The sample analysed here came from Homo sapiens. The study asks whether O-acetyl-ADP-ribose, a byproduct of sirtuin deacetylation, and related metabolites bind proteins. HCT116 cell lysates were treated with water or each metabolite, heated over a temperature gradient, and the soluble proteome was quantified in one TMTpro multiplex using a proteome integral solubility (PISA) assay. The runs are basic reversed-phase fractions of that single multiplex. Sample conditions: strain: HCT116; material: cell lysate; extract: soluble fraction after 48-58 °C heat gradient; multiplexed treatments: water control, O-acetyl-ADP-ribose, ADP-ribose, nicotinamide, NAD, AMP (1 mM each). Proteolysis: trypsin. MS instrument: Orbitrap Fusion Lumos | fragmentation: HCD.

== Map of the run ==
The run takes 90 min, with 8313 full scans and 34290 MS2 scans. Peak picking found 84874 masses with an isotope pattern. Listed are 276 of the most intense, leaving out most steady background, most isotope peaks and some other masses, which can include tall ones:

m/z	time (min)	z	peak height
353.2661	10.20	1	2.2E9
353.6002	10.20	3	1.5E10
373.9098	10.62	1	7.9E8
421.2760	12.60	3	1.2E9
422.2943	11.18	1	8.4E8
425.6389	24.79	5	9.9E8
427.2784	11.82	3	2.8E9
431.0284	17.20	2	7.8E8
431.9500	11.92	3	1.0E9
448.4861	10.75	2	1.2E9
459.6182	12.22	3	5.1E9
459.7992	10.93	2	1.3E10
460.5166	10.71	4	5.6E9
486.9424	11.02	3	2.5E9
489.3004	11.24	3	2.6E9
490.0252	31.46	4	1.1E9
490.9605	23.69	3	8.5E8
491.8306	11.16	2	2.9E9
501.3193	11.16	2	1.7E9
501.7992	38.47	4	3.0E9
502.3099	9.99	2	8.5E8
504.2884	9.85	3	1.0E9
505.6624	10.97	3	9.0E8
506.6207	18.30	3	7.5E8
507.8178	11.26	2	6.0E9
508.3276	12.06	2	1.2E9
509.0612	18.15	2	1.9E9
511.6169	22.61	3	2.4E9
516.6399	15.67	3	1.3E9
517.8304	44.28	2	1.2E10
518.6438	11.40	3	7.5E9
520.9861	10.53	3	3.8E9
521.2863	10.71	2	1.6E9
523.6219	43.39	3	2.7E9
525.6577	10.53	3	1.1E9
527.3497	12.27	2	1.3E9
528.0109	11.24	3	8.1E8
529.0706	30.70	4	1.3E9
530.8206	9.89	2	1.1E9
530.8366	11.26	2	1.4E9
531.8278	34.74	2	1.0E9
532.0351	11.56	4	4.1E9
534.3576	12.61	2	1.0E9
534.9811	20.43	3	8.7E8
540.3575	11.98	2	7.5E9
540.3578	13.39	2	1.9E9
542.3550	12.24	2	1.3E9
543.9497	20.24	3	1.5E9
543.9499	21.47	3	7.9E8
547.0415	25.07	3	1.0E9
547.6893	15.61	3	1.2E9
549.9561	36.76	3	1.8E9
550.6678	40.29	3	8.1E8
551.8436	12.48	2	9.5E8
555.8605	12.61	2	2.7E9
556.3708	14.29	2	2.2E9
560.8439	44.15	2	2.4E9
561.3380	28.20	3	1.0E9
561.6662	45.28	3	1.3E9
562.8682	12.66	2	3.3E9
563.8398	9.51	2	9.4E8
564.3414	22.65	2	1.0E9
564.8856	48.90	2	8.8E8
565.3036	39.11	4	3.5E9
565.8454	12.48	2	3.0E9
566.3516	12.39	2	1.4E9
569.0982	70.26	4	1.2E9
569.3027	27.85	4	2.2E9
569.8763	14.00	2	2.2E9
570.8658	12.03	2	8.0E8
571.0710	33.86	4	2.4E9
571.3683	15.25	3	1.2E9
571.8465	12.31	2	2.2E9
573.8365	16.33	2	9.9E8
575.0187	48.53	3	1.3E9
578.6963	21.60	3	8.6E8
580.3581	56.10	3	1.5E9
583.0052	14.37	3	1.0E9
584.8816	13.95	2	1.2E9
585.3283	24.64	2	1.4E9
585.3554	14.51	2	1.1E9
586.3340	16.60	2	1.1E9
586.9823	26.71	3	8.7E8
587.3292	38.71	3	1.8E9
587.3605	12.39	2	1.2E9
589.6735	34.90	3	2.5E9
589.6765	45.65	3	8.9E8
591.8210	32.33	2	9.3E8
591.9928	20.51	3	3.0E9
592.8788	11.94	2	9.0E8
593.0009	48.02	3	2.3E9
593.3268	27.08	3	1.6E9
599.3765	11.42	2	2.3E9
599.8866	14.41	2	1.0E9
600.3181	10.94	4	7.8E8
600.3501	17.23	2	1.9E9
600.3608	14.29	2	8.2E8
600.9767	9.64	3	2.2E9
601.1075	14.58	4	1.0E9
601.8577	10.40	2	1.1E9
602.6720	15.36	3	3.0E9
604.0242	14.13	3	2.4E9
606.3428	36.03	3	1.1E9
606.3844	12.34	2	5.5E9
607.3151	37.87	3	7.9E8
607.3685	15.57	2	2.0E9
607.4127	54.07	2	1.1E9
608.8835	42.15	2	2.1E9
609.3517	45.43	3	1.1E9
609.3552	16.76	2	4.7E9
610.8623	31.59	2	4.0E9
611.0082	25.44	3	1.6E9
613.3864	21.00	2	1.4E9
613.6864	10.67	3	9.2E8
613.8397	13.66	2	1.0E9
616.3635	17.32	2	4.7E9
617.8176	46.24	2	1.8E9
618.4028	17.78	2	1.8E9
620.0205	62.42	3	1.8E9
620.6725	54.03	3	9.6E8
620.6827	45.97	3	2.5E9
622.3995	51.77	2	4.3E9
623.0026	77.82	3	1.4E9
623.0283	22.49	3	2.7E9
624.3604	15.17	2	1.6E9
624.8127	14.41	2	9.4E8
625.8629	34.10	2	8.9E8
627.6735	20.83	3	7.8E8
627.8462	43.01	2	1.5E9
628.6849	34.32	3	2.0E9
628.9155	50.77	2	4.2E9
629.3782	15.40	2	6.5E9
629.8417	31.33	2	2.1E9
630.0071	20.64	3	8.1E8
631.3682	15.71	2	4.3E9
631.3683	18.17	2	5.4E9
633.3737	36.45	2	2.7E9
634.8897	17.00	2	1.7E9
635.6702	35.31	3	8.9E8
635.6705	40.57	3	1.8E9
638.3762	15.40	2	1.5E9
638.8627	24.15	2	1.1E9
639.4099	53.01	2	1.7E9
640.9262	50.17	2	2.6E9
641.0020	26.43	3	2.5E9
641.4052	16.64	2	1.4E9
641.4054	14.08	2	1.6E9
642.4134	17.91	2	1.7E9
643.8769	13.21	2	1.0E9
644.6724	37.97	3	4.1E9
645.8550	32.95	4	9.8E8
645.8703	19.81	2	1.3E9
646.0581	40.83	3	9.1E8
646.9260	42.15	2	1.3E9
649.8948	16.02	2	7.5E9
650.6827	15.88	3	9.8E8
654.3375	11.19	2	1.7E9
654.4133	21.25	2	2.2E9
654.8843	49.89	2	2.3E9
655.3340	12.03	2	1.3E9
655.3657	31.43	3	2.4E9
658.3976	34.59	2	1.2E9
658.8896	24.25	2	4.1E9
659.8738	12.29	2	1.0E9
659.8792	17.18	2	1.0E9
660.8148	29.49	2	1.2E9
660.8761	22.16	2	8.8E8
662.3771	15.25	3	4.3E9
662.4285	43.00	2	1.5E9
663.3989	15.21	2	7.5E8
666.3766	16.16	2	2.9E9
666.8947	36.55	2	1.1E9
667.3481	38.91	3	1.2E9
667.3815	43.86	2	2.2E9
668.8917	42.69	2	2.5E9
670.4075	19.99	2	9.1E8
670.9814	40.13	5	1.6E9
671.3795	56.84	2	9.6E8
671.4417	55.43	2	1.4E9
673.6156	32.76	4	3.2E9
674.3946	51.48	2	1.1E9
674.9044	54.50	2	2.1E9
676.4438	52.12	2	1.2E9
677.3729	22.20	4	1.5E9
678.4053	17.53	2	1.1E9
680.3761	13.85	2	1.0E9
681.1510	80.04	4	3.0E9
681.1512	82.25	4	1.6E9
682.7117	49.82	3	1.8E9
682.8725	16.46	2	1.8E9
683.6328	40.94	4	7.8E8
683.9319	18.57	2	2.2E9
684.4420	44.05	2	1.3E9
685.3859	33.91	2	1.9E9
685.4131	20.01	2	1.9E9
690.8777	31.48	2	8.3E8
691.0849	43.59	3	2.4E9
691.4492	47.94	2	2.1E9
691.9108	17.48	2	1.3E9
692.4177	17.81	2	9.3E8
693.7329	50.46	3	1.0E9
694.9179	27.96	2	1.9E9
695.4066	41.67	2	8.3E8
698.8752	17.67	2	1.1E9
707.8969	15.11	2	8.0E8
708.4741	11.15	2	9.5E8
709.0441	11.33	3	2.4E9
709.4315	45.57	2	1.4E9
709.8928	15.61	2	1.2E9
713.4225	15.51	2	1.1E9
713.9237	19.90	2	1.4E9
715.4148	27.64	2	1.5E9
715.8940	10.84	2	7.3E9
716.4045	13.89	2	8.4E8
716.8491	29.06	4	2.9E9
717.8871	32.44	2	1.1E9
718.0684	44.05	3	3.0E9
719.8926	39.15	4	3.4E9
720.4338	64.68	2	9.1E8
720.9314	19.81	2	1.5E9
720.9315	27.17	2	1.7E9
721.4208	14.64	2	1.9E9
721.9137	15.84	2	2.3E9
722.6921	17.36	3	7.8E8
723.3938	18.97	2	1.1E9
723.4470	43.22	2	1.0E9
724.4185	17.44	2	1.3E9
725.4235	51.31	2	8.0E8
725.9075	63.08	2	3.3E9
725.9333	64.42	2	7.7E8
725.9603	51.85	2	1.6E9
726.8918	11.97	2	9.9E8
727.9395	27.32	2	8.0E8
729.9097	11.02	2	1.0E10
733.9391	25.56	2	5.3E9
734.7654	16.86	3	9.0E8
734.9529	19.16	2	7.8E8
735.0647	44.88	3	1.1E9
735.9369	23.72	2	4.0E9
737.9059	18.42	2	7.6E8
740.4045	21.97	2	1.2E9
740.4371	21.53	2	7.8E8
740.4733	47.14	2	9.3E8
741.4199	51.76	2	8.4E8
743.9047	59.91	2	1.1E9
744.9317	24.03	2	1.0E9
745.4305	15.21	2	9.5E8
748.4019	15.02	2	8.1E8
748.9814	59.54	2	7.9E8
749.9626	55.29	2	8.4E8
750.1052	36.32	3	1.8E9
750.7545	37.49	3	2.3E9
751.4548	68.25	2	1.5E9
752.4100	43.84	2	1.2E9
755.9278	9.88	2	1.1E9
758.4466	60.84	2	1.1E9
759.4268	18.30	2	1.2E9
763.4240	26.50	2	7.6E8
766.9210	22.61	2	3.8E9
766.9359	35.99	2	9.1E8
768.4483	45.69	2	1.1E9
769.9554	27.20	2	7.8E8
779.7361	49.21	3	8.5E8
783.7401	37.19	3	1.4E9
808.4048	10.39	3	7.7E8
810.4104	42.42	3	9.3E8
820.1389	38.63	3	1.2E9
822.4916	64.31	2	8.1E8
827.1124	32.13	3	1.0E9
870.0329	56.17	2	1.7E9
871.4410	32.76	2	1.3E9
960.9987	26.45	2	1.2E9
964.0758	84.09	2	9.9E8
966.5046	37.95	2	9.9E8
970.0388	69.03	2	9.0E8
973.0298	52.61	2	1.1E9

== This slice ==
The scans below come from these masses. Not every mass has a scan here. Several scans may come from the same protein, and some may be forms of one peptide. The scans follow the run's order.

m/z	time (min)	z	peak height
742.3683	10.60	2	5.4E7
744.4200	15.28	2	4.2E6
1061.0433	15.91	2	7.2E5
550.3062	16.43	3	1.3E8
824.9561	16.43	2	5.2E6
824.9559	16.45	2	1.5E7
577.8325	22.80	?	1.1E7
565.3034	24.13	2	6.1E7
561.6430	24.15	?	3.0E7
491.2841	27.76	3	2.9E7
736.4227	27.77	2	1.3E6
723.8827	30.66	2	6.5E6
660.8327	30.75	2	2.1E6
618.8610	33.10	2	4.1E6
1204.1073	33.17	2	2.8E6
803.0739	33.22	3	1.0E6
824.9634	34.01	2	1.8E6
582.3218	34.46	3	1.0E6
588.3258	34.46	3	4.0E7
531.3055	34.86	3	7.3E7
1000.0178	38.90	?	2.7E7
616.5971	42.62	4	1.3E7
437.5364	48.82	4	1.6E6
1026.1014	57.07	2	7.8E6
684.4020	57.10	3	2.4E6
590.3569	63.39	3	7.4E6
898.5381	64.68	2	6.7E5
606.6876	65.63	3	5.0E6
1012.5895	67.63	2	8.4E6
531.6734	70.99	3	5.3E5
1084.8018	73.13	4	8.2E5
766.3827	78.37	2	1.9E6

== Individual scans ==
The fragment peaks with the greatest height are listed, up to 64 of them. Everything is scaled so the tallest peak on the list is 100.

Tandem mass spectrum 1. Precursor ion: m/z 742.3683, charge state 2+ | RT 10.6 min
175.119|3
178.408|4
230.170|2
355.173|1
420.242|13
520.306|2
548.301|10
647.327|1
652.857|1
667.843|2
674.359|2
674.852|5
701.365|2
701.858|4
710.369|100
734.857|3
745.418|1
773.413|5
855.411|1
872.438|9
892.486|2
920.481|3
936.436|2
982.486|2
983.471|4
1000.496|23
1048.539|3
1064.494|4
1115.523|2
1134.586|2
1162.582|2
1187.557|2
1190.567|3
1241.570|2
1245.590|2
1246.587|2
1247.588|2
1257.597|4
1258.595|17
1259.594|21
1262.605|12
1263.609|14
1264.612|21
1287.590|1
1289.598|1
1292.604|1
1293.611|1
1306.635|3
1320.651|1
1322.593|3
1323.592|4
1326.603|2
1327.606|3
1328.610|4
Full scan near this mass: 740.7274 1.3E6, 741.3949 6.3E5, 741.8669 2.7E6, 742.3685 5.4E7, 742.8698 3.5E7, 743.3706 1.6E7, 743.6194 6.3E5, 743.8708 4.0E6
Marked peaks: 175.119 y1; 936.436 y7; 1064.494 y8; 420.242 b1; 548.301 b2; 773.413 b4; 920.481 b5; 1048.539 b6; 1162.582 b7; 647.327 y5-CH4SO; 872.438 y7-CH4SO; 1000.496 y8-CH4SO; 520.306 a2; 745.418 a4; 892.486 a5; 1134.586 a7; 710.369 parent-CH4SO++
Possible identities:
1. [TMTpro]-DQPQFQNM[Oxidation]R (0.90)
From: UV excision repair protein RAD23 homolog A (RAD23A, P54725)

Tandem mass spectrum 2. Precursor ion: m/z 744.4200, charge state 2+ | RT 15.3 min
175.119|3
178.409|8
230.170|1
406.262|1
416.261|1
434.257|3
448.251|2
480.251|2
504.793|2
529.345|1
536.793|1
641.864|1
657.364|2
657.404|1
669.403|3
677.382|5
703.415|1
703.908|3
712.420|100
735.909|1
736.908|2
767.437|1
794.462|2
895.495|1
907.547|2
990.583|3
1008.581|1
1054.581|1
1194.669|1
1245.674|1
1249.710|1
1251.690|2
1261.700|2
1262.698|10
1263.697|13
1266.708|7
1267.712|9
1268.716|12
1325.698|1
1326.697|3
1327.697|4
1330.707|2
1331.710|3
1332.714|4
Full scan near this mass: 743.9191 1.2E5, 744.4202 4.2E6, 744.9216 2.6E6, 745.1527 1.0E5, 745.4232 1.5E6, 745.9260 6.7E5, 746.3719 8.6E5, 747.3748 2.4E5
Marked peaks: 175.119 y1; 416.261 y3; 529.345 y4; 657.404 y5; 794.462 y6; 907.547 y7; 1054.581 y8; 434.257 b1; 480.251 b5++; 536.793 b6++; 657.364 b8++; 990.583 y8-CH4SO; 767.437 b4-CH4SO; 895.495 b5-CH4SO; 1008.581 b6-CH4SO; 406.262 a1; 712.420 parent-CH4SO++; 735.909 parent-NH3++
Possible identities:
1. [TMTpro]-EM[Oxidation]LHQIIQR (0.90)
From: Tumor necrosis factor alpha-induced protein 8 (TNFAIP8, O95379)

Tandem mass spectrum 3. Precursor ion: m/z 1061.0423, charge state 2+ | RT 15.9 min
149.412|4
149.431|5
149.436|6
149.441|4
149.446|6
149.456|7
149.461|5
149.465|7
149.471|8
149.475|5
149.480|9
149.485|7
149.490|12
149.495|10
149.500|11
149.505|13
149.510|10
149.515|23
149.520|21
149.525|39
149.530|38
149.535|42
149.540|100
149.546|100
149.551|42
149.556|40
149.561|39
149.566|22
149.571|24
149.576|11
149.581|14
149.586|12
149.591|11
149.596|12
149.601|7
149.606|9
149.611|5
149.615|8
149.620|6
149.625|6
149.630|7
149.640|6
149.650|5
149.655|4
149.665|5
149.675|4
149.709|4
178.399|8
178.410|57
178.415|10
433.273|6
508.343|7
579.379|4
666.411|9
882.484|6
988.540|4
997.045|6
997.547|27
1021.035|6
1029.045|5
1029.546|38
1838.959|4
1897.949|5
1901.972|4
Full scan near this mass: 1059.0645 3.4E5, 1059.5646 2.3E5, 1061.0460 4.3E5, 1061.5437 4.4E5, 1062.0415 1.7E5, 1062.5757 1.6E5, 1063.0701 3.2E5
Marked peaks: 508.343 y2; 579.379 y3; 666.411 y4; 882.484 y6; 433.273 b1; 1029.045 parent-CH4SO++
Possible identities:
1. [TMTpro]-QM[Oxidation]ENGM[Oxidation]LVTDSAGK[TMTpro] (0.90)
From: Multidrug resistance-associated protein 1 (ABCC1, P33527)

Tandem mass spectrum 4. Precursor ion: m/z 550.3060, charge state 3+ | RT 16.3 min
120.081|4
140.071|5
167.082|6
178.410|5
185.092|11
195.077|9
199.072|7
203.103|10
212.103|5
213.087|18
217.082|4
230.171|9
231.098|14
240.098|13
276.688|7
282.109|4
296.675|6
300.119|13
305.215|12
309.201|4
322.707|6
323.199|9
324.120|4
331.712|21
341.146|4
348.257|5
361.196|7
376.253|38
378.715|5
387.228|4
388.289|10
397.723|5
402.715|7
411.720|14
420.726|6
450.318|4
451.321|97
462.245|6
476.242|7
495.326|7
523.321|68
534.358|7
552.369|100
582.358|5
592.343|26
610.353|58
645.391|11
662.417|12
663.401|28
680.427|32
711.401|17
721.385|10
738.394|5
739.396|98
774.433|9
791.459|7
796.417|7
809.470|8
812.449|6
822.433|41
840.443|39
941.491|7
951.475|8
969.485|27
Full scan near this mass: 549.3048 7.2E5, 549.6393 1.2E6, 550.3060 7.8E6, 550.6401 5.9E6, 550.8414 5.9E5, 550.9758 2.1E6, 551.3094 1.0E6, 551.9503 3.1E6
Marked peaks: 451.321 y1; 552.369 y2; 276.688 y2++; 680.427 y3; 809.470 y4; 376.253 b1; 523.321 b2; 610.353 b3; 739.396 b4; 840.443 b5; 969.485 b6; 534.358 y2-H2O; 662.417 y3-H2O; 663.401 y3-NH3; 331.712 y3-H2O++; 791.459 y4-H2O; 592.343 b3-H2O; 721.385 b4-H2O; 822.433 b5-H2O; 951.475 b6-H2O; 348.257 a1; 495.326 a2; 582.358 a3; 711.401 a4; 812.449 a5; 941.491 a6; 199.072 int SE-H2O; 203.103 int ET-CO; 213.087 int ET-H2O; 217.082 int SE; 231.098 int ET; 120.081 imm(F); 305.215 cleaved tag
Possible identities:
1. [TMTpro]-AFSETEQTK[TMTpro] (0.99)
From: eIF5-mimic protein 1 (BZW2, Q9Y6E2)

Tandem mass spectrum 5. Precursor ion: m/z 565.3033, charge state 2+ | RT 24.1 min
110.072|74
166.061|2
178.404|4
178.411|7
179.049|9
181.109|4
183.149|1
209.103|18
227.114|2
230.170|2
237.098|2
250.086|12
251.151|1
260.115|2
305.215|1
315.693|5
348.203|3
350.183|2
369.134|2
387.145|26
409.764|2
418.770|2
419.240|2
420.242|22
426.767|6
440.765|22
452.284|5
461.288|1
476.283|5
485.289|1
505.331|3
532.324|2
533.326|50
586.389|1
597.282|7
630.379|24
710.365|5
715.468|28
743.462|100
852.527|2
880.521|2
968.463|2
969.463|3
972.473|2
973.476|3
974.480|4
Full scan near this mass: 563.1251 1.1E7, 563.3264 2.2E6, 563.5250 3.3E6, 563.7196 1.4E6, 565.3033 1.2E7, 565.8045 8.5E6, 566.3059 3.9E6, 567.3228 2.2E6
Marked peaks: 179.049 y1; 250.086 y2; 387.145 y3; 597.282 y5; 710.365 y6; 420.242 b1; 533.326 b2; 630.379 b3; 743.462 b4; 880.521 b5; 440.765 b5++; 476.283 b6++; 369.134 y3-H2O; 505.331 a2; 715.468 a4; 852.527 a5; 181.109 int HA-CO; 209.103 int HA; 251.151 int IH; 348.203 int PIH; 419.240 int PIHA; 461.288 int LPIH; 110.072 imm(H); 305.215 cleaved tag
Possible identities:
1. [TMTpro]-DLPIHAC[Carbamidomethyl] (0.98)
From: Regulator of nonsense transcripts 1 (UPF1, Q92900)

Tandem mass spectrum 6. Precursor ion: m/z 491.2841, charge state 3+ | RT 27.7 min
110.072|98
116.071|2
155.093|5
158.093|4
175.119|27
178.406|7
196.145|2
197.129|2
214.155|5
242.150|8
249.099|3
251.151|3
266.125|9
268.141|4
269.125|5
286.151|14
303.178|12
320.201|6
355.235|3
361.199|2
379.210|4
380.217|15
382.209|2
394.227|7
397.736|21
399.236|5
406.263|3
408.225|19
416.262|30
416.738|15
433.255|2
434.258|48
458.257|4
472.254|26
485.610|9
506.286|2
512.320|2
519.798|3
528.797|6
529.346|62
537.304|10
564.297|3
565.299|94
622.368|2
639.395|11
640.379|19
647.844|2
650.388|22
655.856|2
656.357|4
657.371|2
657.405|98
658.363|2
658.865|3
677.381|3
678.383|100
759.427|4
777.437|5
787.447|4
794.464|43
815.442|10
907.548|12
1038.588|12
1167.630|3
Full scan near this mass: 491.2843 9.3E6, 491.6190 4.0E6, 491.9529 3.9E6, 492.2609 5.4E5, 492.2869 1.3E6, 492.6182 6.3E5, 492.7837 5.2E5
Against scan 2, the neutral mass is about 15.99 Da lighter. Shared peaks include scan 2's b1, y1, y3, y4, y5, y6 and y7. Moved by the same mass, divided by the ion's charge: that scan's b5++ to 472.254, b6++ to 528.797, y8 to 1038.588.
Marked peaks: 175.119 y1; 303.178 y2; 416.262 y3; 529.346 y4; 657.405 y5; 794.464 y6; 397.736 y6++; 907.548 y7; 1038.588 y8; 519.798 y8++; 434.258 b1; 565.299 b2; 678.383 b3; 815.442 b4; 408.225 b4++; 472.254 b5++; 528.797 b6++; 158.093 y1-NH3; 286.151 y2-NH3; 399.236 y3-NH3; 512.320 y4-NH3; 640.379 y5-NH3; 777.437 y6-NH3; 406.263 a1; 537.304 a2; 650.388 a3; 787.447 a4; 485.610 parent-NH3+++; 214.155 int QI-CO; 242.150 int QI; 251.151 int LH; 266.125 int HQ; 355.235 int QII; 379.210 int LHQ; 110.072 imm(H)
Possible identities:
1. [TMTpro]-EMLHQIIQR (0.99)
From: Tumor necrosis factor alpha-induced protein 8 (TNFAIP8, O95379)

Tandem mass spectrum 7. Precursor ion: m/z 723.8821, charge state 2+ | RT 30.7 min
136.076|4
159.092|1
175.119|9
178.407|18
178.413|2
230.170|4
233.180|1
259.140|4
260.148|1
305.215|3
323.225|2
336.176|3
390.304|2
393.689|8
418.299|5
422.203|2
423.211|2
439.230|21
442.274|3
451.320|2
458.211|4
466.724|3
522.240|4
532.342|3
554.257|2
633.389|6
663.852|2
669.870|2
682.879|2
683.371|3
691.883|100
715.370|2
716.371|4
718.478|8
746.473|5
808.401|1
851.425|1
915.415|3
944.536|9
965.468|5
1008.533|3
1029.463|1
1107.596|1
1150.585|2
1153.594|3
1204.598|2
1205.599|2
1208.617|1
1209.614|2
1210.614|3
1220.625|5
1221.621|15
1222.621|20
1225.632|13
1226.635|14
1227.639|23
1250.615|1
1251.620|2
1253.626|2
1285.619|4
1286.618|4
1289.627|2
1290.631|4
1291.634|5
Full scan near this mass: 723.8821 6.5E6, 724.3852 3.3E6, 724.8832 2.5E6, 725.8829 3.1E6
Marked peaks: 175.119 y1; 439.230 y3; 554.257 y4; 1029.463 y8; 418.299 b1; 532.342 b2; 633.389 b3; 746.473 b4; 1008.533 b6; 259.140 y2-NH3; 422.203 y3-NH3; 851.425 y7-CH4SO; 965.468 y8-CH4SO; 944.536 b6-CH4SO; 1107.596 b7-CH4SO; 1153.594 b7-H2O; 390.304 a1; 718.478 a4; 691.883 parent-CH4SO++; 715.370 parent-NH3++; 136.076 imm(Y); 305.215 cleaved tag
Possible identities:
1. [TMTpro]-LNTIM[Oxidation]DYTR (0.99)
From: Multidrug resistance-associated protein 1 (ABCC1, P33527) (or a close relative)

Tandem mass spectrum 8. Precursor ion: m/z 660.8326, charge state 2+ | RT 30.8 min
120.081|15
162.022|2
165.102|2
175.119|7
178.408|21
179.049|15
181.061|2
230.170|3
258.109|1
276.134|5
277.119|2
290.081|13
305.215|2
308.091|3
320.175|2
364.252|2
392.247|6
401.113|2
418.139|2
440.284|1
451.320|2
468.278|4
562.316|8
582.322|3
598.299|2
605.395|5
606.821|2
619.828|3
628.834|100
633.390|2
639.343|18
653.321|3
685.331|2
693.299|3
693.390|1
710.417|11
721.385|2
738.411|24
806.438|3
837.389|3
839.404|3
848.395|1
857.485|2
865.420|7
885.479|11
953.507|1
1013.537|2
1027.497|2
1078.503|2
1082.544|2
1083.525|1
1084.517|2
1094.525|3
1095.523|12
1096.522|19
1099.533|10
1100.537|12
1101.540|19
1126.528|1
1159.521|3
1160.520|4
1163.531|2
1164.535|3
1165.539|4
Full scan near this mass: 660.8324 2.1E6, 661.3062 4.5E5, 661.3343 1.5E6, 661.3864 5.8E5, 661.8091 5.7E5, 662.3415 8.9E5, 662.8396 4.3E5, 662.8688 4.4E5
Marked peaks: 175.119 y1; 598.299 y4; 685.331 y5; 392.247 b1; 865.420 y7-CH4SO; 806.438 b5-CH4SO; 953.507 b6-CH4SO; 1082.544 b7-CH4SO; 364.252 a1; 628.834 parent-CH4SO++; 120.081 imm(F); 305.215 cleaved tag
Possible identities:
1. [TMTpro]-SPM[Oxidation]SFFER (0.90)
From: Multidrug resistance-associated protein 1 (ABCC1, P33527)

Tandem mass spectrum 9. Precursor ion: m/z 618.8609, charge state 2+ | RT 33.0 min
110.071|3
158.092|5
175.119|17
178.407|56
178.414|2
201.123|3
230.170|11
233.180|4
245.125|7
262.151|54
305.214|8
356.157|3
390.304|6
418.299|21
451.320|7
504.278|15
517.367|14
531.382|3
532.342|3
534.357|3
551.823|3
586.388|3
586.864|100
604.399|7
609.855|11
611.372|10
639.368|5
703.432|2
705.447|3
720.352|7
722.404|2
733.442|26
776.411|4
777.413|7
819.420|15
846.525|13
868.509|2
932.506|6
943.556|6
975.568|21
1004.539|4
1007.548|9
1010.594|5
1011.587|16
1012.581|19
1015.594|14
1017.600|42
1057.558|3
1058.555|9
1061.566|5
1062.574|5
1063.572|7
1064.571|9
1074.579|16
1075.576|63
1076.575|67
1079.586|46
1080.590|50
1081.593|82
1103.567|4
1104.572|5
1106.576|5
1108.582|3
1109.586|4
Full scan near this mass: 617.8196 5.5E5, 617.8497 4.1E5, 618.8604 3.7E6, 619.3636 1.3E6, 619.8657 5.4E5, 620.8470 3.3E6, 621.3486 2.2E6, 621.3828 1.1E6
Marked peaks: 175.119 y1; 262.151 y2; 504.278 y4; 720.352 y6; 819.420 y7; 418.299 b1; 517.367 b2; 604.399 b3; 733.442 b4; 846.525 b5; 975.568 b6; 158.092 y1-NH3; 245.125 y2-NH3; 586.388 b3-H2O; 390.304 a1; 705.447 a4; 609.855 parent-H2O++; 305.214 cleaved tag
Possible identities:
1. [TMTpro]-LVSELESR (0.99)
From: TMF-regulated nuclear protein 1 (TRNP1, Q6NT89)

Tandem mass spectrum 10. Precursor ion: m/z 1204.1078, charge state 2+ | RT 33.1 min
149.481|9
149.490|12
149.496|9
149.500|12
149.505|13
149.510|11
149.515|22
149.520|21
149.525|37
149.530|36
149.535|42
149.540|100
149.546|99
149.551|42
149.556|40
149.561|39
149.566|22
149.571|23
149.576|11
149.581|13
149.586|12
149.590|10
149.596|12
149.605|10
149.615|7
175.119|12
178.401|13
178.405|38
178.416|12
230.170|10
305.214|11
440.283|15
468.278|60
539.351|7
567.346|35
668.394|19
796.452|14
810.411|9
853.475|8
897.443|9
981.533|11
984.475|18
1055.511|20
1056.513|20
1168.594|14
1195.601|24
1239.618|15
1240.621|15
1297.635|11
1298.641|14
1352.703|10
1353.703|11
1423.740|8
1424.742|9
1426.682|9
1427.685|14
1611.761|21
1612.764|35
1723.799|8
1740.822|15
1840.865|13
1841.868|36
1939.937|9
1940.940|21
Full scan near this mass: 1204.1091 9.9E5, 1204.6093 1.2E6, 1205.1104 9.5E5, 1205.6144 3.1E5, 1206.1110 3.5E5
Marked peaks: 175.119 y1; 810.411 y7; 897.443 y8; 984.475 y9; 1055.511 y10; 1168.594 y11; 1297.635 y12; 1426.682 y13; 1611.761 y15; 1840.865 y17; 1939.937 y18; 468.278 b1; 567.346 b2; 668.394 b3; 796.452 b4; 853.475 b5; 981.533 b6; 1239.618 b8; 1352.703 b9; 1423.740 b10; 440.283 a1; 539.351 a2; 1195.601 parent-NH3++; 305.214 cleaved tag; 1056.513 y10 13C; 1240.621 b8 13C; 1298.641 y12 13C; 1353.703 b9 13C; 1424.742 b10 13C; 1427.685 y13 13C; 1612.764 y15 13C
Possible identities:
1. [TMTpro]-YVTQGQEEIASSGTSYLNR (0.99)
From: Regulator of nonsense transcripts 1 (UPF1, Q92900)

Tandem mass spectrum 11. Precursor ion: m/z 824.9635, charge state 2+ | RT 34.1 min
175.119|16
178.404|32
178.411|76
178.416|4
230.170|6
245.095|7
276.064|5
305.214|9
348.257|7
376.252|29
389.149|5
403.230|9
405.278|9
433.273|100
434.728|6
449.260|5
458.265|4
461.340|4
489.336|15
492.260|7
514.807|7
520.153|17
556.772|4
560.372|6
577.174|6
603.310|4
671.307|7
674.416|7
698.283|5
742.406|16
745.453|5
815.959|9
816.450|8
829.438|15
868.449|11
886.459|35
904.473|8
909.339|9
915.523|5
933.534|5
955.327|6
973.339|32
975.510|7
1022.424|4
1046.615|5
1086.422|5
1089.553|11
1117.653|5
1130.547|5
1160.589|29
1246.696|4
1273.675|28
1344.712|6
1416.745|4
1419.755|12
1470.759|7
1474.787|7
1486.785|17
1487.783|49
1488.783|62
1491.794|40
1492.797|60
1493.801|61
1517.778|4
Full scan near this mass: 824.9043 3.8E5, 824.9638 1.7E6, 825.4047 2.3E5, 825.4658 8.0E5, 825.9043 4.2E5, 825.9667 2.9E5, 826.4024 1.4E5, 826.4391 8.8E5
Marked peaks: 175.119 y1; 403.230 y3; 603.310 y5; 904.473 y8; 975.510 y9; 1089.553 y10; 1160.589 y11; 1273.675 y12; 376.252 b1; 489.336 b2; 560.372 b3; 674.416 b4; 745.453 b5; 933.534 b7; 1046.615 b8; 1117.653 b9; 1246.696 b10; 886.459 y8-H2O; 915.523 b7-H2O; 348.257 a1; 461.340 a2; 815.959 parent-H2O++; 816.450 parent-NH3++; 305.214 cleaved tag
Possible identities:
1. [TMTpro]-AIANASTLAEVER (0.99)
From: U2 small nuclear ribonucleoprotein A' (SNRPA1, P09661)

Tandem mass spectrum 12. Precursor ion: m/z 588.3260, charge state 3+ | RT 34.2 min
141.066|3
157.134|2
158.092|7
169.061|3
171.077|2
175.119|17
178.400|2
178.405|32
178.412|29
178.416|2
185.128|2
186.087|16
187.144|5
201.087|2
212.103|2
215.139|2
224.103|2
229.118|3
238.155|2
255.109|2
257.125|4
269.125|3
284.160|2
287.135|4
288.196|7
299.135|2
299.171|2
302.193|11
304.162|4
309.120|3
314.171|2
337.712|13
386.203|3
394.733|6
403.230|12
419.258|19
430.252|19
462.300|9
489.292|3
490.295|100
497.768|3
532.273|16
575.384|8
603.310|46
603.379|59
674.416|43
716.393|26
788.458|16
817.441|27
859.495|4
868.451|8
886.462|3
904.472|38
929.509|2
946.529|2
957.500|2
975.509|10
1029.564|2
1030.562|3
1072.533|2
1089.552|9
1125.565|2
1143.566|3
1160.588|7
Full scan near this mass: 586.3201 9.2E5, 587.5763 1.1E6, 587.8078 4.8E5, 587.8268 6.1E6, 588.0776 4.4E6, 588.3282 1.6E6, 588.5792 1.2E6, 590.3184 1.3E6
Relative to scan 11, the neutral mass is about 114.04 Da heavier. Shared peaks include scan 11's y1, y3, y5, y8, y9, y10 and y11. Shifted by that mass: that scan's b1 to 490.295 (b2 here), b2 to 603.379 (b3 here), b3 to 674.416 (b4 here), b4 to 788.458 (b5 here), b5 to 859.495 (b6 here).
Marked peaks: 175.119 y1; 304.162 y2; 403.230 y3; 532.273 y4; 603.310 y5; 716.393 y6; 817.441 y7; 904.472 y8; 975.509 y9; 1089.552 y10; 1160.588 y11; 419.258 b1; 490.295 b2; 603.379 b3; 674.416 b4; 788.458 b5; 859.495 b6; 946.529 b7; 158.092 y1-NH3; 287.135 y2-NH3; 386.203 y3-NH3; 886.462 y8-H2O; 957.500 y9-H2O; 1072.533 y10-NH3; 1143.566 y11-NH3; 929.509 b7-NH3; 1029.564 b8-H2O; 462.300 a2; 575.384 a3; 157.134 int AI-CO; 185.128 int AI; 186.087 int AN; 187.144 int TL-CO; 201.087 int AE; 215.139 int TL; 229.118 int EV; 257.125 int ANA; 299.171 int IAN; 314.171 int LAE
Possible identities:
1. [TMTpro]-NAIANASTLAEVER (0.99)
From: U2 small nuclear ribonucleoprotein A' (SNRPA1, P09661)

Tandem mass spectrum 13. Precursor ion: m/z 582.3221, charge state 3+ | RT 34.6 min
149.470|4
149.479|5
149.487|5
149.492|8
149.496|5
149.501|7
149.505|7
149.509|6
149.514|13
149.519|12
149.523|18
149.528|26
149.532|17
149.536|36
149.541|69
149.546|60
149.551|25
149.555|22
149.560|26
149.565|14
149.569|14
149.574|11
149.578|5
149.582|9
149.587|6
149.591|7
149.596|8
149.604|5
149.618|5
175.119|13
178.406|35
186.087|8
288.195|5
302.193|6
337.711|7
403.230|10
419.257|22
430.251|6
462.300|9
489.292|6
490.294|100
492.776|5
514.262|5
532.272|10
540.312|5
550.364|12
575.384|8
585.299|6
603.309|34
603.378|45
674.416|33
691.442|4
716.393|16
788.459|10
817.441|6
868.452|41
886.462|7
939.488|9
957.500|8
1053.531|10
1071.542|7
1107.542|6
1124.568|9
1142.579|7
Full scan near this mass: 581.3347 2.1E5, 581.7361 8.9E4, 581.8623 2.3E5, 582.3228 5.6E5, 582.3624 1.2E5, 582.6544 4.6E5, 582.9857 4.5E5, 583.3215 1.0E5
Relative to scan 12, the neutral mass is about 18.01 Da lighter. Shared peaks include scan 12's b4, b5, y1, y3, y4, y5, y6 and y7. Shifted by that mass: that scan's y8 to 886.462, y9 to 957.500, y10 to 1071.542, y11 to 1142.579.
Marked peaks: 175.119 y1; 403.230 y3; 532.272 y4; 603.309 y5; 716.393 y6; 817.441 y7; 886.462 y8; 957.500 y9; 1071.542 y10; 1142.579 y11; 419.257 b1; 490.294 b2; 603.378 b3; 674.416 b4; 788.459 b5; 514.262 y4-H2O; 585.299 y5-H2O; 868.452 y8-H2O; 939.488 y9-H2O; 1053.531 y10-H2O; 1124.568 y11-H2O; 462.300 a2; 575.384 a3; 186.087 int AN
Possible identities:
1. [TMTpro]-NAIANAS[Dehydrated]TLAEVER (0.85)
2. [TMTpro]-NAIANAST[Dehydrated]LAEVER (0.05)
From: U2 small nuclear ribonucleoprotein A' (SNRPA1, P09661)

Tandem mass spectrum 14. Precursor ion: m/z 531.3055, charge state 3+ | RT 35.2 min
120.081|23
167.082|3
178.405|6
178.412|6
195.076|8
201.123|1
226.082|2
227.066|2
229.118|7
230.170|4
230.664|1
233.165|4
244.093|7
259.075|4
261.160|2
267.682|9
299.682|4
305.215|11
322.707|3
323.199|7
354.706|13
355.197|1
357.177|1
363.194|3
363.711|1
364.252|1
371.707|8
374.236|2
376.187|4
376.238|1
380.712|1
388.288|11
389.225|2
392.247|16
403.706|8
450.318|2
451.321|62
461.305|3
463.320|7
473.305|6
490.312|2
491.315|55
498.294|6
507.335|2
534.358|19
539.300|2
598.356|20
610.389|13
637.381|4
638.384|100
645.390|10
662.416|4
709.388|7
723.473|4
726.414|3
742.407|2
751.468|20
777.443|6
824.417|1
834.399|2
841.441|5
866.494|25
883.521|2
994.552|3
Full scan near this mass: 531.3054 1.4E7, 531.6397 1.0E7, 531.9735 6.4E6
Marked peaks: 451.321 y1; 598.356 y2; 299.682 y2++; 726.414 y3; 363.711 y3++; 841.441 y4; 392.247 b1; 491.315 b2; 638.384 b3; 751.468 b4; 866.494 b5; 994.552 b6; 534.358 y2-CH4SO; 267.682 y2-CH4SO++; 662.416 y3-CH4SO; 709.388 y3-NH3; 355.197 y3-NH3++; 777.443 y4-CH4SO; 824.417 y4-NH3; 473.305 b2-H2O; 364.252 a1; 463.320 a2; 610.389 a3; 723.473 a4; 201.123 int LD-CO; 229.118 int LD; 233.165 int FL-CO; 244.093 int DQ; 261.160 int FL; 357.177 int LDQ; 376.187 int FLD; 120.081 imm(F); 305.215 cleaved tag
Possible identities:
1. [TMTpro]-SVFLDQM[Oxidation]K[TMTpro] (0.99)
From: eIF5-mimic protein 1 (BZW2, Q9Y6E2)

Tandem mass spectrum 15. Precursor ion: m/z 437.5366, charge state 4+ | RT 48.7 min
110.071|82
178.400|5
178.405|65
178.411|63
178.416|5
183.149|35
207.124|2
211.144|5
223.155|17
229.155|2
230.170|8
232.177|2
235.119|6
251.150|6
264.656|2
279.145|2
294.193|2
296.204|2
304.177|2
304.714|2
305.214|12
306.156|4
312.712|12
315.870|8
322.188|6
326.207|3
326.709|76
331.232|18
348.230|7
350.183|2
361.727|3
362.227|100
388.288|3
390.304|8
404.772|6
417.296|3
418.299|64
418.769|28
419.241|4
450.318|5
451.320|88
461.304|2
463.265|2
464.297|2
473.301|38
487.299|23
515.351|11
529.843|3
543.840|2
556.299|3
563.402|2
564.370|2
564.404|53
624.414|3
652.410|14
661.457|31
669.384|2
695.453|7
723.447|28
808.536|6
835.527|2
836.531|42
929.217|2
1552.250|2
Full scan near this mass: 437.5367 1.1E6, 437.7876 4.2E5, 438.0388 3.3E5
Marked peaks: 451.320 y1; 564.404 y2; 661.457 y3; 331.232 y3++; 418.299 b1; 515.351 b2; 652.410 b3; 326.709 b3++; 723.447 b4; 362.227 b4++; 836.531 b5; 418.769 b5++; 487.299 b6++; 543.840 b7++; 390.304 a1; 624.414 a3; 695.453 a4; 808.536 a5; 183.149 int IP-CO; 207.124 int PH-CO; 211.144 int IP; 223.155 int LH-CO; 235.119 int PH; 251.150 int LH; 306.156 int PHA; 322.188 int HAL; 419.241 int PHAL; 556.299 int PHALH; 669.384 int PHALHI; 110.071 imm(H); 305.214 cleaved tag
Possible identities:
1. [TMTpro]-LPHALHIPLK[TMTpro] (0.99)
From: Adenylyltransferase and sulfurtransferase MOCS3 (MOCS3, O95396)

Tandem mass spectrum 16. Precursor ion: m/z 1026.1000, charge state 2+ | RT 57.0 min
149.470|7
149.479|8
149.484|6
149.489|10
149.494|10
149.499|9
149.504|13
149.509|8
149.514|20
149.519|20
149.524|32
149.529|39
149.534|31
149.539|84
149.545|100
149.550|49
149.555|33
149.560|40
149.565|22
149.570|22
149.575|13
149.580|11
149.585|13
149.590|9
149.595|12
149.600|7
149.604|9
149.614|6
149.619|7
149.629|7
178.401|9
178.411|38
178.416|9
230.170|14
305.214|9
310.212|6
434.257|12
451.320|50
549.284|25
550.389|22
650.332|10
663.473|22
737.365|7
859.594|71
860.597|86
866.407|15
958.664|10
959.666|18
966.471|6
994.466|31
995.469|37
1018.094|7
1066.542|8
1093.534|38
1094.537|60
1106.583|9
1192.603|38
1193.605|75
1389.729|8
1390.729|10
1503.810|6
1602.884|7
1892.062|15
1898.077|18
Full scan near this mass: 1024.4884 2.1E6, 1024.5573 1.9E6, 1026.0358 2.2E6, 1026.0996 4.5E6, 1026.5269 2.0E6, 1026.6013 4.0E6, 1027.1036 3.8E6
Marked peaks: 451.320 y1; 550.389 y2; 663.473 y3; 859.594 y5; 958.664 y6; 434.257 b1; 549.284 b2; 650.332 b3; 737.365 b4; 866.407 b5; 994.466 b6; 1093.534 b7; 1192.603 b8; 966.471 a6; 310.212 int PVL; 305.214 cleaved tag; 995.469 b6 13C
Possible identities:
1. [TMTpro]-EDTSEQVVPVLVK[TMTpro] (0.99)
From: Multidrug resistance-associated protein 1 (ABCC1, P33527)

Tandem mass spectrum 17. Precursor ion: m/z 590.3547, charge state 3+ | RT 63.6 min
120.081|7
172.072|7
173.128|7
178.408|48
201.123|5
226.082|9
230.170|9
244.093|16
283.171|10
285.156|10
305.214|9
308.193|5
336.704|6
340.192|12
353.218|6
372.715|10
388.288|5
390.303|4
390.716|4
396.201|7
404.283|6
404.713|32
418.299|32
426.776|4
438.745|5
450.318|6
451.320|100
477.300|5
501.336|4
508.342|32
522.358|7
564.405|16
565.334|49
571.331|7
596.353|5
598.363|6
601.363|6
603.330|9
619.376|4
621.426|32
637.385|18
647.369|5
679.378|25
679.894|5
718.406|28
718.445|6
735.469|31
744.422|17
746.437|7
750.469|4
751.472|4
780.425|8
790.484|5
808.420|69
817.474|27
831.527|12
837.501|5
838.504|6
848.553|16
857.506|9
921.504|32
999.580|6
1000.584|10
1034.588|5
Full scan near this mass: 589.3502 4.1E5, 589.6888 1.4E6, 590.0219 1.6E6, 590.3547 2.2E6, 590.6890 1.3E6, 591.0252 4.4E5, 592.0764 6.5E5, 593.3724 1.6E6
Marked peaks: 451.320 y1; 564.405 y2; 621.426 y3; 735.469 y4; 848.553 y5; 418.299 b1; 565.334 b2; 679.378 b3; 808.420 b4; 921.504 b5; 1034.588 b6; 718.445 y4-NH3; 831.527 y5-NH3; 501.336 b2-CH4SO; 744.422 b4-CH4SO; 857.506 b5-CH4SO; 390.303 a1; 780.425 a4; 172.072 int NG; 226.082 int NE-H2O; 244.093 int NE; 285.156 int LNG; 305.214 cleaved tag
Possible identities:
1. [TMTpro]-LM[Oxidation]NEILNGIK[TMTpro] (0.99)
From: Multidrug resistance-associated protein 1 (ABCC1, P33527)

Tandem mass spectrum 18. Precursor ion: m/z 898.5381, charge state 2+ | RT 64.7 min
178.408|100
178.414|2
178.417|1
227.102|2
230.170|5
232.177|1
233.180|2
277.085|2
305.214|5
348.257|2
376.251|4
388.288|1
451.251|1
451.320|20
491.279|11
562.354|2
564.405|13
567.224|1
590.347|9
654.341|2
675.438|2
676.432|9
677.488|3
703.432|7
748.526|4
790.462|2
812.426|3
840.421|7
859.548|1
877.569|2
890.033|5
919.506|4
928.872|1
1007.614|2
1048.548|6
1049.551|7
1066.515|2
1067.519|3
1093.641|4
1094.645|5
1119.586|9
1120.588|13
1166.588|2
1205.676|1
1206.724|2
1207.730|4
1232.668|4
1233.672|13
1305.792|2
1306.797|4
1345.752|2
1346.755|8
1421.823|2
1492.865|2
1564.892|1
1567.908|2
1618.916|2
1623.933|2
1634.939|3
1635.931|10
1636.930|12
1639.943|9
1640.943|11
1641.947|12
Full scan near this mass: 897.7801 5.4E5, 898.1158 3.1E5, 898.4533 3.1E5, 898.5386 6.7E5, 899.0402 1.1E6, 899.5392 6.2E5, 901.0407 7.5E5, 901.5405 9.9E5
Marked peaks: 451.320 y1; 564.405 y2; 677.488 y3; 748.526 y4; 877.569 y5; 1093.641 y7; 1206.724 y8; 1305.792 y9; 376.251 b1; 491.279 b2; 590.347 b3; 703.432 b4; 790.462 b5; 919.506 b6; 1048.548 b7; 1119.586 b8; 1232.668 b9; 1345.752 b10; 348.257 a1; 562.354 a3; 675.438 a4; 305.214 cleaved tag; 1049.551 b7 13C
Possible identities:
1. [TMTpro]-ADVLSEEAILK[TMTpro] (0.99)
From: eIF5-mimic protein 1 (BZW2, Q9Y6E2)

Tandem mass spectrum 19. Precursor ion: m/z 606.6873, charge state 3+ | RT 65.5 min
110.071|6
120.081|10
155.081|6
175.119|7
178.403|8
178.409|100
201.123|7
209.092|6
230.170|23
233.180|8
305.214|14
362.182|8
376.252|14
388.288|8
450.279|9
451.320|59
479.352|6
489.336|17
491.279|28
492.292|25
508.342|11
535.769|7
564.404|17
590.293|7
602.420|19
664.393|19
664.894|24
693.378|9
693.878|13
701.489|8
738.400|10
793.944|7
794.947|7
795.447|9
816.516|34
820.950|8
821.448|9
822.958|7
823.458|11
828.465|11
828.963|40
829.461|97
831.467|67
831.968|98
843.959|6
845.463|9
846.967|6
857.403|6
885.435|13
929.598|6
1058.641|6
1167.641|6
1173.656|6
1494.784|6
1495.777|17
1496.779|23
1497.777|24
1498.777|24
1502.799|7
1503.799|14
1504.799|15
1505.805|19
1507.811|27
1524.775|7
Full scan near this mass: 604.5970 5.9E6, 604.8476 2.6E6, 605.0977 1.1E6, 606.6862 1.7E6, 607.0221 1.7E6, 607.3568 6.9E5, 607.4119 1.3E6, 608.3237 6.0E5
Marked peaks: 451.320 y1; 564.404 y2; 450.279 y5++; 664.393 y9++; 376.252 b1; 491.279 b2; 305.214 cleaved tag; 664.894 y9++ 13C
Possible identities:
1. [TMTpro]-ADVLSEEAILK[TMTpro] with a sodium ion in place of a proton (+21.982 Da) (unlocalised) (0.40)
From: eIF5-mimic protein 1 (BZW2, Q9Y6E2), if the peptide is right

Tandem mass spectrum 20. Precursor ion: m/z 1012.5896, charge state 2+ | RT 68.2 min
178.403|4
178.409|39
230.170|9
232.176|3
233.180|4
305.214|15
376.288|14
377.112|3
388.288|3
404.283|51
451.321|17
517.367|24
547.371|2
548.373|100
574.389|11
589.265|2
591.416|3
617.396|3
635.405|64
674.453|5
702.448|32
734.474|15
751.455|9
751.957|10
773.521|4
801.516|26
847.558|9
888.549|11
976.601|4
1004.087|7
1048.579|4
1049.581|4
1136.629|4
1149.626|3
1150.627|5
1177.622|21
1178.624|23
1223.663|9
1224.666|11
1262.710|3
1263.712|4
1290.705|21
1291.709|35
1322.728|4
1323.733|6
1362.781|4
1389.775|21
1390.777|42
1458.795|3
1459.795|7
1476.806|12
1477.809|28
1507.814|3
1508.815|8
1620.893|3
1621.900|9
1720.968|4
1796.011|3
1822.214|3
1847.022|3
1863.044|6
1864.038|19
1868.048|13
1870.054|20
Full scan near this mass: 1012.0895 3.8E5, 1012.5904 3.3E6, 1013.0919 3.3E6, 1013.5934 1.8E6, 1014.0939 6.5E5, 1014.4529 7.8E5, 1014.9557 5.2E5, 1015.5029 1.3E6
Marked peaks: 451.321 y1; 548.373 y2; 635.405 y3; 734.474 y4; 847.558 y5; 976.601 y6; 1136.629 y7; 1223.663 y8; 1322.728 y9; 1507.814 y11; 1620.893 y12; 404.283 b1; 517.367 b2; 574.389 b3; 702.448 b4; 801.516 b5; 888.549 b6; 1048.579 b7; 1177.622 b8; 1290.705 b9; 1389.775 b10; 1476.806 b11; 617.396 y3-H2O; 1458.795 b11-H2O; 376.288 a1; 674.453 a4; 773.521 a5; 1149.626 a8; 1262.710 a9; 377.112 int SC[Carbamidomethyl]E; 305.214 cleaved tag; 1049.581 b7 13C; 1150.627 a8 13C; 1178.624 b8 13C; 1224.666 y8 13C; 1263.712 a9 13C; 1323.733 y9 13C
Possible identities:
1. [TMTpro]-VLGQVSC[Carbamidomethyl]ELVSPK[TMTpro] (0.99)
From: Exosome complex component RRP45 (EXOSC9, Q06265)

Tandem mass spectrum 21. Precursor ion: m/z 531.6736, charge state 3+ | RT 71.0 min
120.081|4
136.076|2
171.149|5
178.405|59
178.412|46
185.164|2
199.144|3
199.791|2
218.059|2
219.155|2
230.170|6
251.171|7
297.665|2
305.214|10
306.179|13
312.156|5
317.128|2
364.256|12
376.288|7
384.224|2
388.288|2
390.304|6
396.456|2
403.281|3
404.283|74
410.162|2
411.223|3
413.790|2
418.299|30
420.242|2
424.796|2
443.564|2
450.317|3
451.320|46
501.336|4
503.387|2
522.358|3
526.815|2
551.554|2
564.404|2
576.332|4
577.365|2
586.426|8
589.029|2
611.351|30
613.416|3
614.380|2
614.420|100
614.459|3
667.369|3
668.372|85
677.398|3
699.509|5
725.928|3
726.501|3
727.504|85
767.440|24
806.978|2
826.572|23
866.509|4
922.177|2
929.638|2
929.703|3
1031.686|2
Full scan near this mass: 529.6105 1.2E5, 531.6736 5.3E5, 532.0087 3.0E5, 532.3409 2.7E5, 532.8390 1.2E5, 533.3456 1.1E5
Marked peaks: 451.320 y1; 611.351 y2; 306.179 y2++; 668.372 y3; 767.440 y4; 384.224 y4++; 866.509 y5; 404.283 b1; 501.336 b2; 614.420 b3; 727.504 b4; 826.572 b5; 297.665 y2-NH3++; 376.288 a1; 586.426 a3; 699.509 a4; 171.149 int VV-CO; 199.144 int VV; 218.059 int GC[Carbamidomethyl]; 317.128 int VGC[Carbamidomethyl]; 305.214 cleaved tag
Possible identities:
1. [TMTpro]-VPIIVVGC[Carbamidomethyl]K[TMTpro] (0.99)
From: Rho-related GTP-binding protein RhoD (RHOD, O00212)

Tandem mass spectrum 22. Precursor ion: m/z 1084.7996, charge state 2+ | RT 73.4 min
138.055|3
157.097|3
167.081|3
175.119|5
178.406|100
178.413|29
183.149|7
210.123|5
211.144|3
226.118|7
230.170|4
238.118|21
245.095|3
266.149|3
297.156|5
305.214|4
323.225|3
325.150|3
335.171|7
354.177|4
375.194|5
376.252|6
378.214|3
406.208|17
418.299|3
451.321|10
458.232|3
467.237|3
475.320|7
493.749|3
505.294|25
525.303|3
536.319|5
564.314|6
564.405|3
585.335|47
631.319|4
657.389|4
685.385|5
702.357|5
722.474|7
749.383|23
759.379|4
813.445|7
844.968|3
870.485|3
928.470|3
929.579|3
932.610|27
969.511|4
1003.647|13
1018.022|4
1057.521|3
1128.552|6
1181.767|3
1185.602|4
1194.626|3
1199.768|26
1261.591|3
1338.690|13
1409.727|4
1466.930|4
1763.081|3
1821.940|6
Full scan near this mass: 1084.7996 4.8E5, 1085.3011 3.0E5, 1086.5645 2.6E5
Marked peaks: none made
Possible identities: none found

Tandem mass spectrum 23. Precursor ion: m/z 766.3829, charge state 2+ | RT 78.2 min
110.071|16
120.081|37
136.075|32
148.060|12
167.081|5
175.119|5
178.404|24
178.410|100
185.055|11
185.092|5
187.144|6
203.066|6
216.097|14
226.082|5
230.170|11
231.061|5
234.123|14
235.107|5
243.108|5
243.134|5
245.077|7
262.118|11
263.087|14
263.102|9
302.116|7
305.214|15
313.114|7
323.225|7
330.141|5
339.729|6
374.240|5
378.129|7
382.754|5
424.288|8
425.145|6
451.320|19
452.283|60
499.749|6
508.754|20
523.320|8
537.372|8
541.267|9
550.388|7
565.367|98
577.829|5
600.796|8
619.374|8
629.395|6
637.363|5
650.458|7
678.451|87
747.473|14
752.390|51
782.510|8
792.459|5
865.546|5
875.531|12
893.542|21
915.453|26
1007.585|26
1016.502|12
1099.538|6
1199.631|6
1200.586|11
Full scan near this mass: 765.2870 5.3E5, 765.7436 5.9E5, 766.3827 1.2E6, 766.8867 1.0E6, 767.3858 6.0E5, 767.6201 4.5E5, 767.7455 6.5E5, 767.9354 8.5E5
Marked peaks: 148.060 y1; 263.087 y2; 452.283 b1; 565.367 b2; 678.451 b3; 893.542 b5; 1007.585 b6; 245.077 y2-H2O; 747.473 b4-H2O; 875.531 b5-H2O; 424.288 a1; 537.372 a2; 650.458 a3; 865.546 a5; 203.066 int DD-CO; 216.097 int SQ; 231.061 int DD; 234.123 int NF-CO; 235.107 int FD-CO; 243.108 int QN; 262.118 int NF; 263.102 int FD; 330.141 int SQN; 378.129 int FDD; 120.081 imm(F); 305.214 cleaved tag
Possible identities:
1. [TMTpro]-FLLSQNFDDE (0.99)
From: UV excision repair protein RAD23 homolog A (RAD23A, P54725)

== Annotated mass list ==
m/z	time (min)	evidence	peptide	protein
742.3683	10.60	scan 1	[TMTpro]-DQPQFQNM[Oxidation]R	RAD23A
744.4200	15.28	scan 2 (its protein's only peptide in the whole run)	[TMTpro]-EM[Oxidation]LHQIIQR	TNFAIP8 (rests on one peptide)
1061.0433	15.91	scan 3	[TMTpro]-QM[Oxidation]ENGM[Oxidation]LVTDSAGK[TMTpro]	ABCC1
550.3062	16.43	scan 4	[TMTpro]-AFSETEQTK[TMTpro]	BZW2
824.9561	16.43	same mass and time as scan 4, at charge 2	[TMTpro]-AFSETEQTK[TMTpro]	BZW2
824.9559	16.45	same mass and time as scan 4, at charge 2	[TMTpro]-AFSETEQTK[TMTpro]	BZW2
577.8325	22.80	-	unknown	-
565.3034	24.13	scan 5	[TMTpro]-DLPIHAC[Carbamidomethyl]	UPF1
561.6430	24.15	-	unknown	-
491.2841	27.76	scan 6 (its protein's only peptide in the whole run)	[TMTpro]-EMLHQIIQR	TNFAIP8 (rests on one peptide)
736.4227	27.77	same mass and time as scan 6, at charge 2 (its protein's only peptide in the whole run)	[TMTpro]-EMLHQIIQR	TNFAIP8 (rests on one peptide)
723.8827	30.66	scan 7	[TMTpro]-LNTIM[Oxidation]DYTR	ABCC1 (or a close relative)
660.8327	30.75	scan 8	[TMTpro]-SPM[Oxidation]SFFER	ABCC1
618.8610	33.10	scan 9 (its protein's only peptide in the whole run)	[TMTpro]-LVSELESR	TRNP1 (rests on one peptide)
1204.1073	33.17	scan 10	[TMTpro]-YVTQGQEEIASSGTSYLNR	UPF1
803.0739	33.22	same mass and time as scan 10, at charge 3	[TMTpro]-YVTQGQEEIASSGTSYLNR	UPF1
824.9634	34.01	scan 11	[TMTpro]-AIANASTLAEVER	SNRPA1
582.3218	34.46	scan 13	[TMTpro]-NAIANAS[Dehydrated]TLAEVER (site uncertain)	SNRPA1
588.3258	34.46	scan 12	[TMTpro]-NAIANASTLAEVER	SNRPA1
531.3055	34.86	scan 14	[TMTpro]-SVFLDQM[Oxidation]K[TMTpro]	BZW2
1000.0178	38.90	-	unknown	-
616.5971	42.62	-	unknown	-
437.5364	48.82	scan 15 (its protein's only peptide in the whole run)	[TMTpro]-LPHALHIPLK[TMTpro]	MOCS3 (rests on one peptide)
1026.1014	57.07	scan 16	[TMTpro]-EDTSEQVVPVLVK[TMTpro]	ABCC1
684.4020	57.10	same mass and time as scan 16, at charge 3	[TMTpro]-EDTSEQVVPVLVK[TMTpro]	ABCC1
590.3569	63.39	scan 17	[TMTpro]-LM[Oxidation]NEILNGIK[TMTpro]	ABCC1
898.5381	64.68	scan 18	[TMTpro]-ADVLSEEAILK[TMTpro]	BZW2
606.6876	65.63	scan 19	[TMTpro]-ADVLSEEAILK[TMTpro] with a sodium ion in place of a proton (+21.982 Da); the site is not settled (only a guess)	BZW2, if the peptide is right
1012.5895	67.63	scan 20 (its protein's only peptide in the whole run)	[TMTpro]-VLGQVSC[Carbamidomethyl]ELVSPK[TMTpro]	EXOSC9 (rests on one peptide)
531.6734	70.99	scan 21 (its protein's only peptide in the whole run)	[TMTpro]-VPIIVVGC[Carbamidomethyl]K[TMTpro]	RHOD (rests on one peptide)
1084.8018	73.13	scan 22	unknown	-
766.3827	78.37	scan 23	[TMTpro]-FLLSQNFDDE	RAD23A

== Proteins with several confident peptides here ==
- Scans 1 and 23: 2 peptides of UV excision repair protein RAD23 homolog A (RAD23A, P54725). These scans cover residues 237-245 and 354-363 of its 363 residues.
- Scans 3, 7, 8, 16 and 17: 5 peptides of Multidrug resistance-associated protein 1 (ABCC1, P33527). These scans cover residues 247-259, 504-513, 895-908, 1059-1066 and 1488-1496 of its 1531 residues. 1 of the peptides could also come from a close relative.
- Scans 4, 14 and 18: 3 peptides of eIF5-mimic protein 1 (BZW2, Q9Y6E2). These scans cover residues 142-150, 370-380 and 392-399 of its 419 residues. Scan 19 may belong here too.
- Scans 5 and 10: 2 peptides of Regulator of nonsense transcripts 1 (UPF1, Q92900). These scans cover residues 117-123 and 760-778 of its 1129 residues.
- Scans 11, 12 and 13: 2 peptides of U2 small nuclear ribonucleoprotein A' (SNRPA1, P09661). These scans cover residues 206-219 of its 255 residues.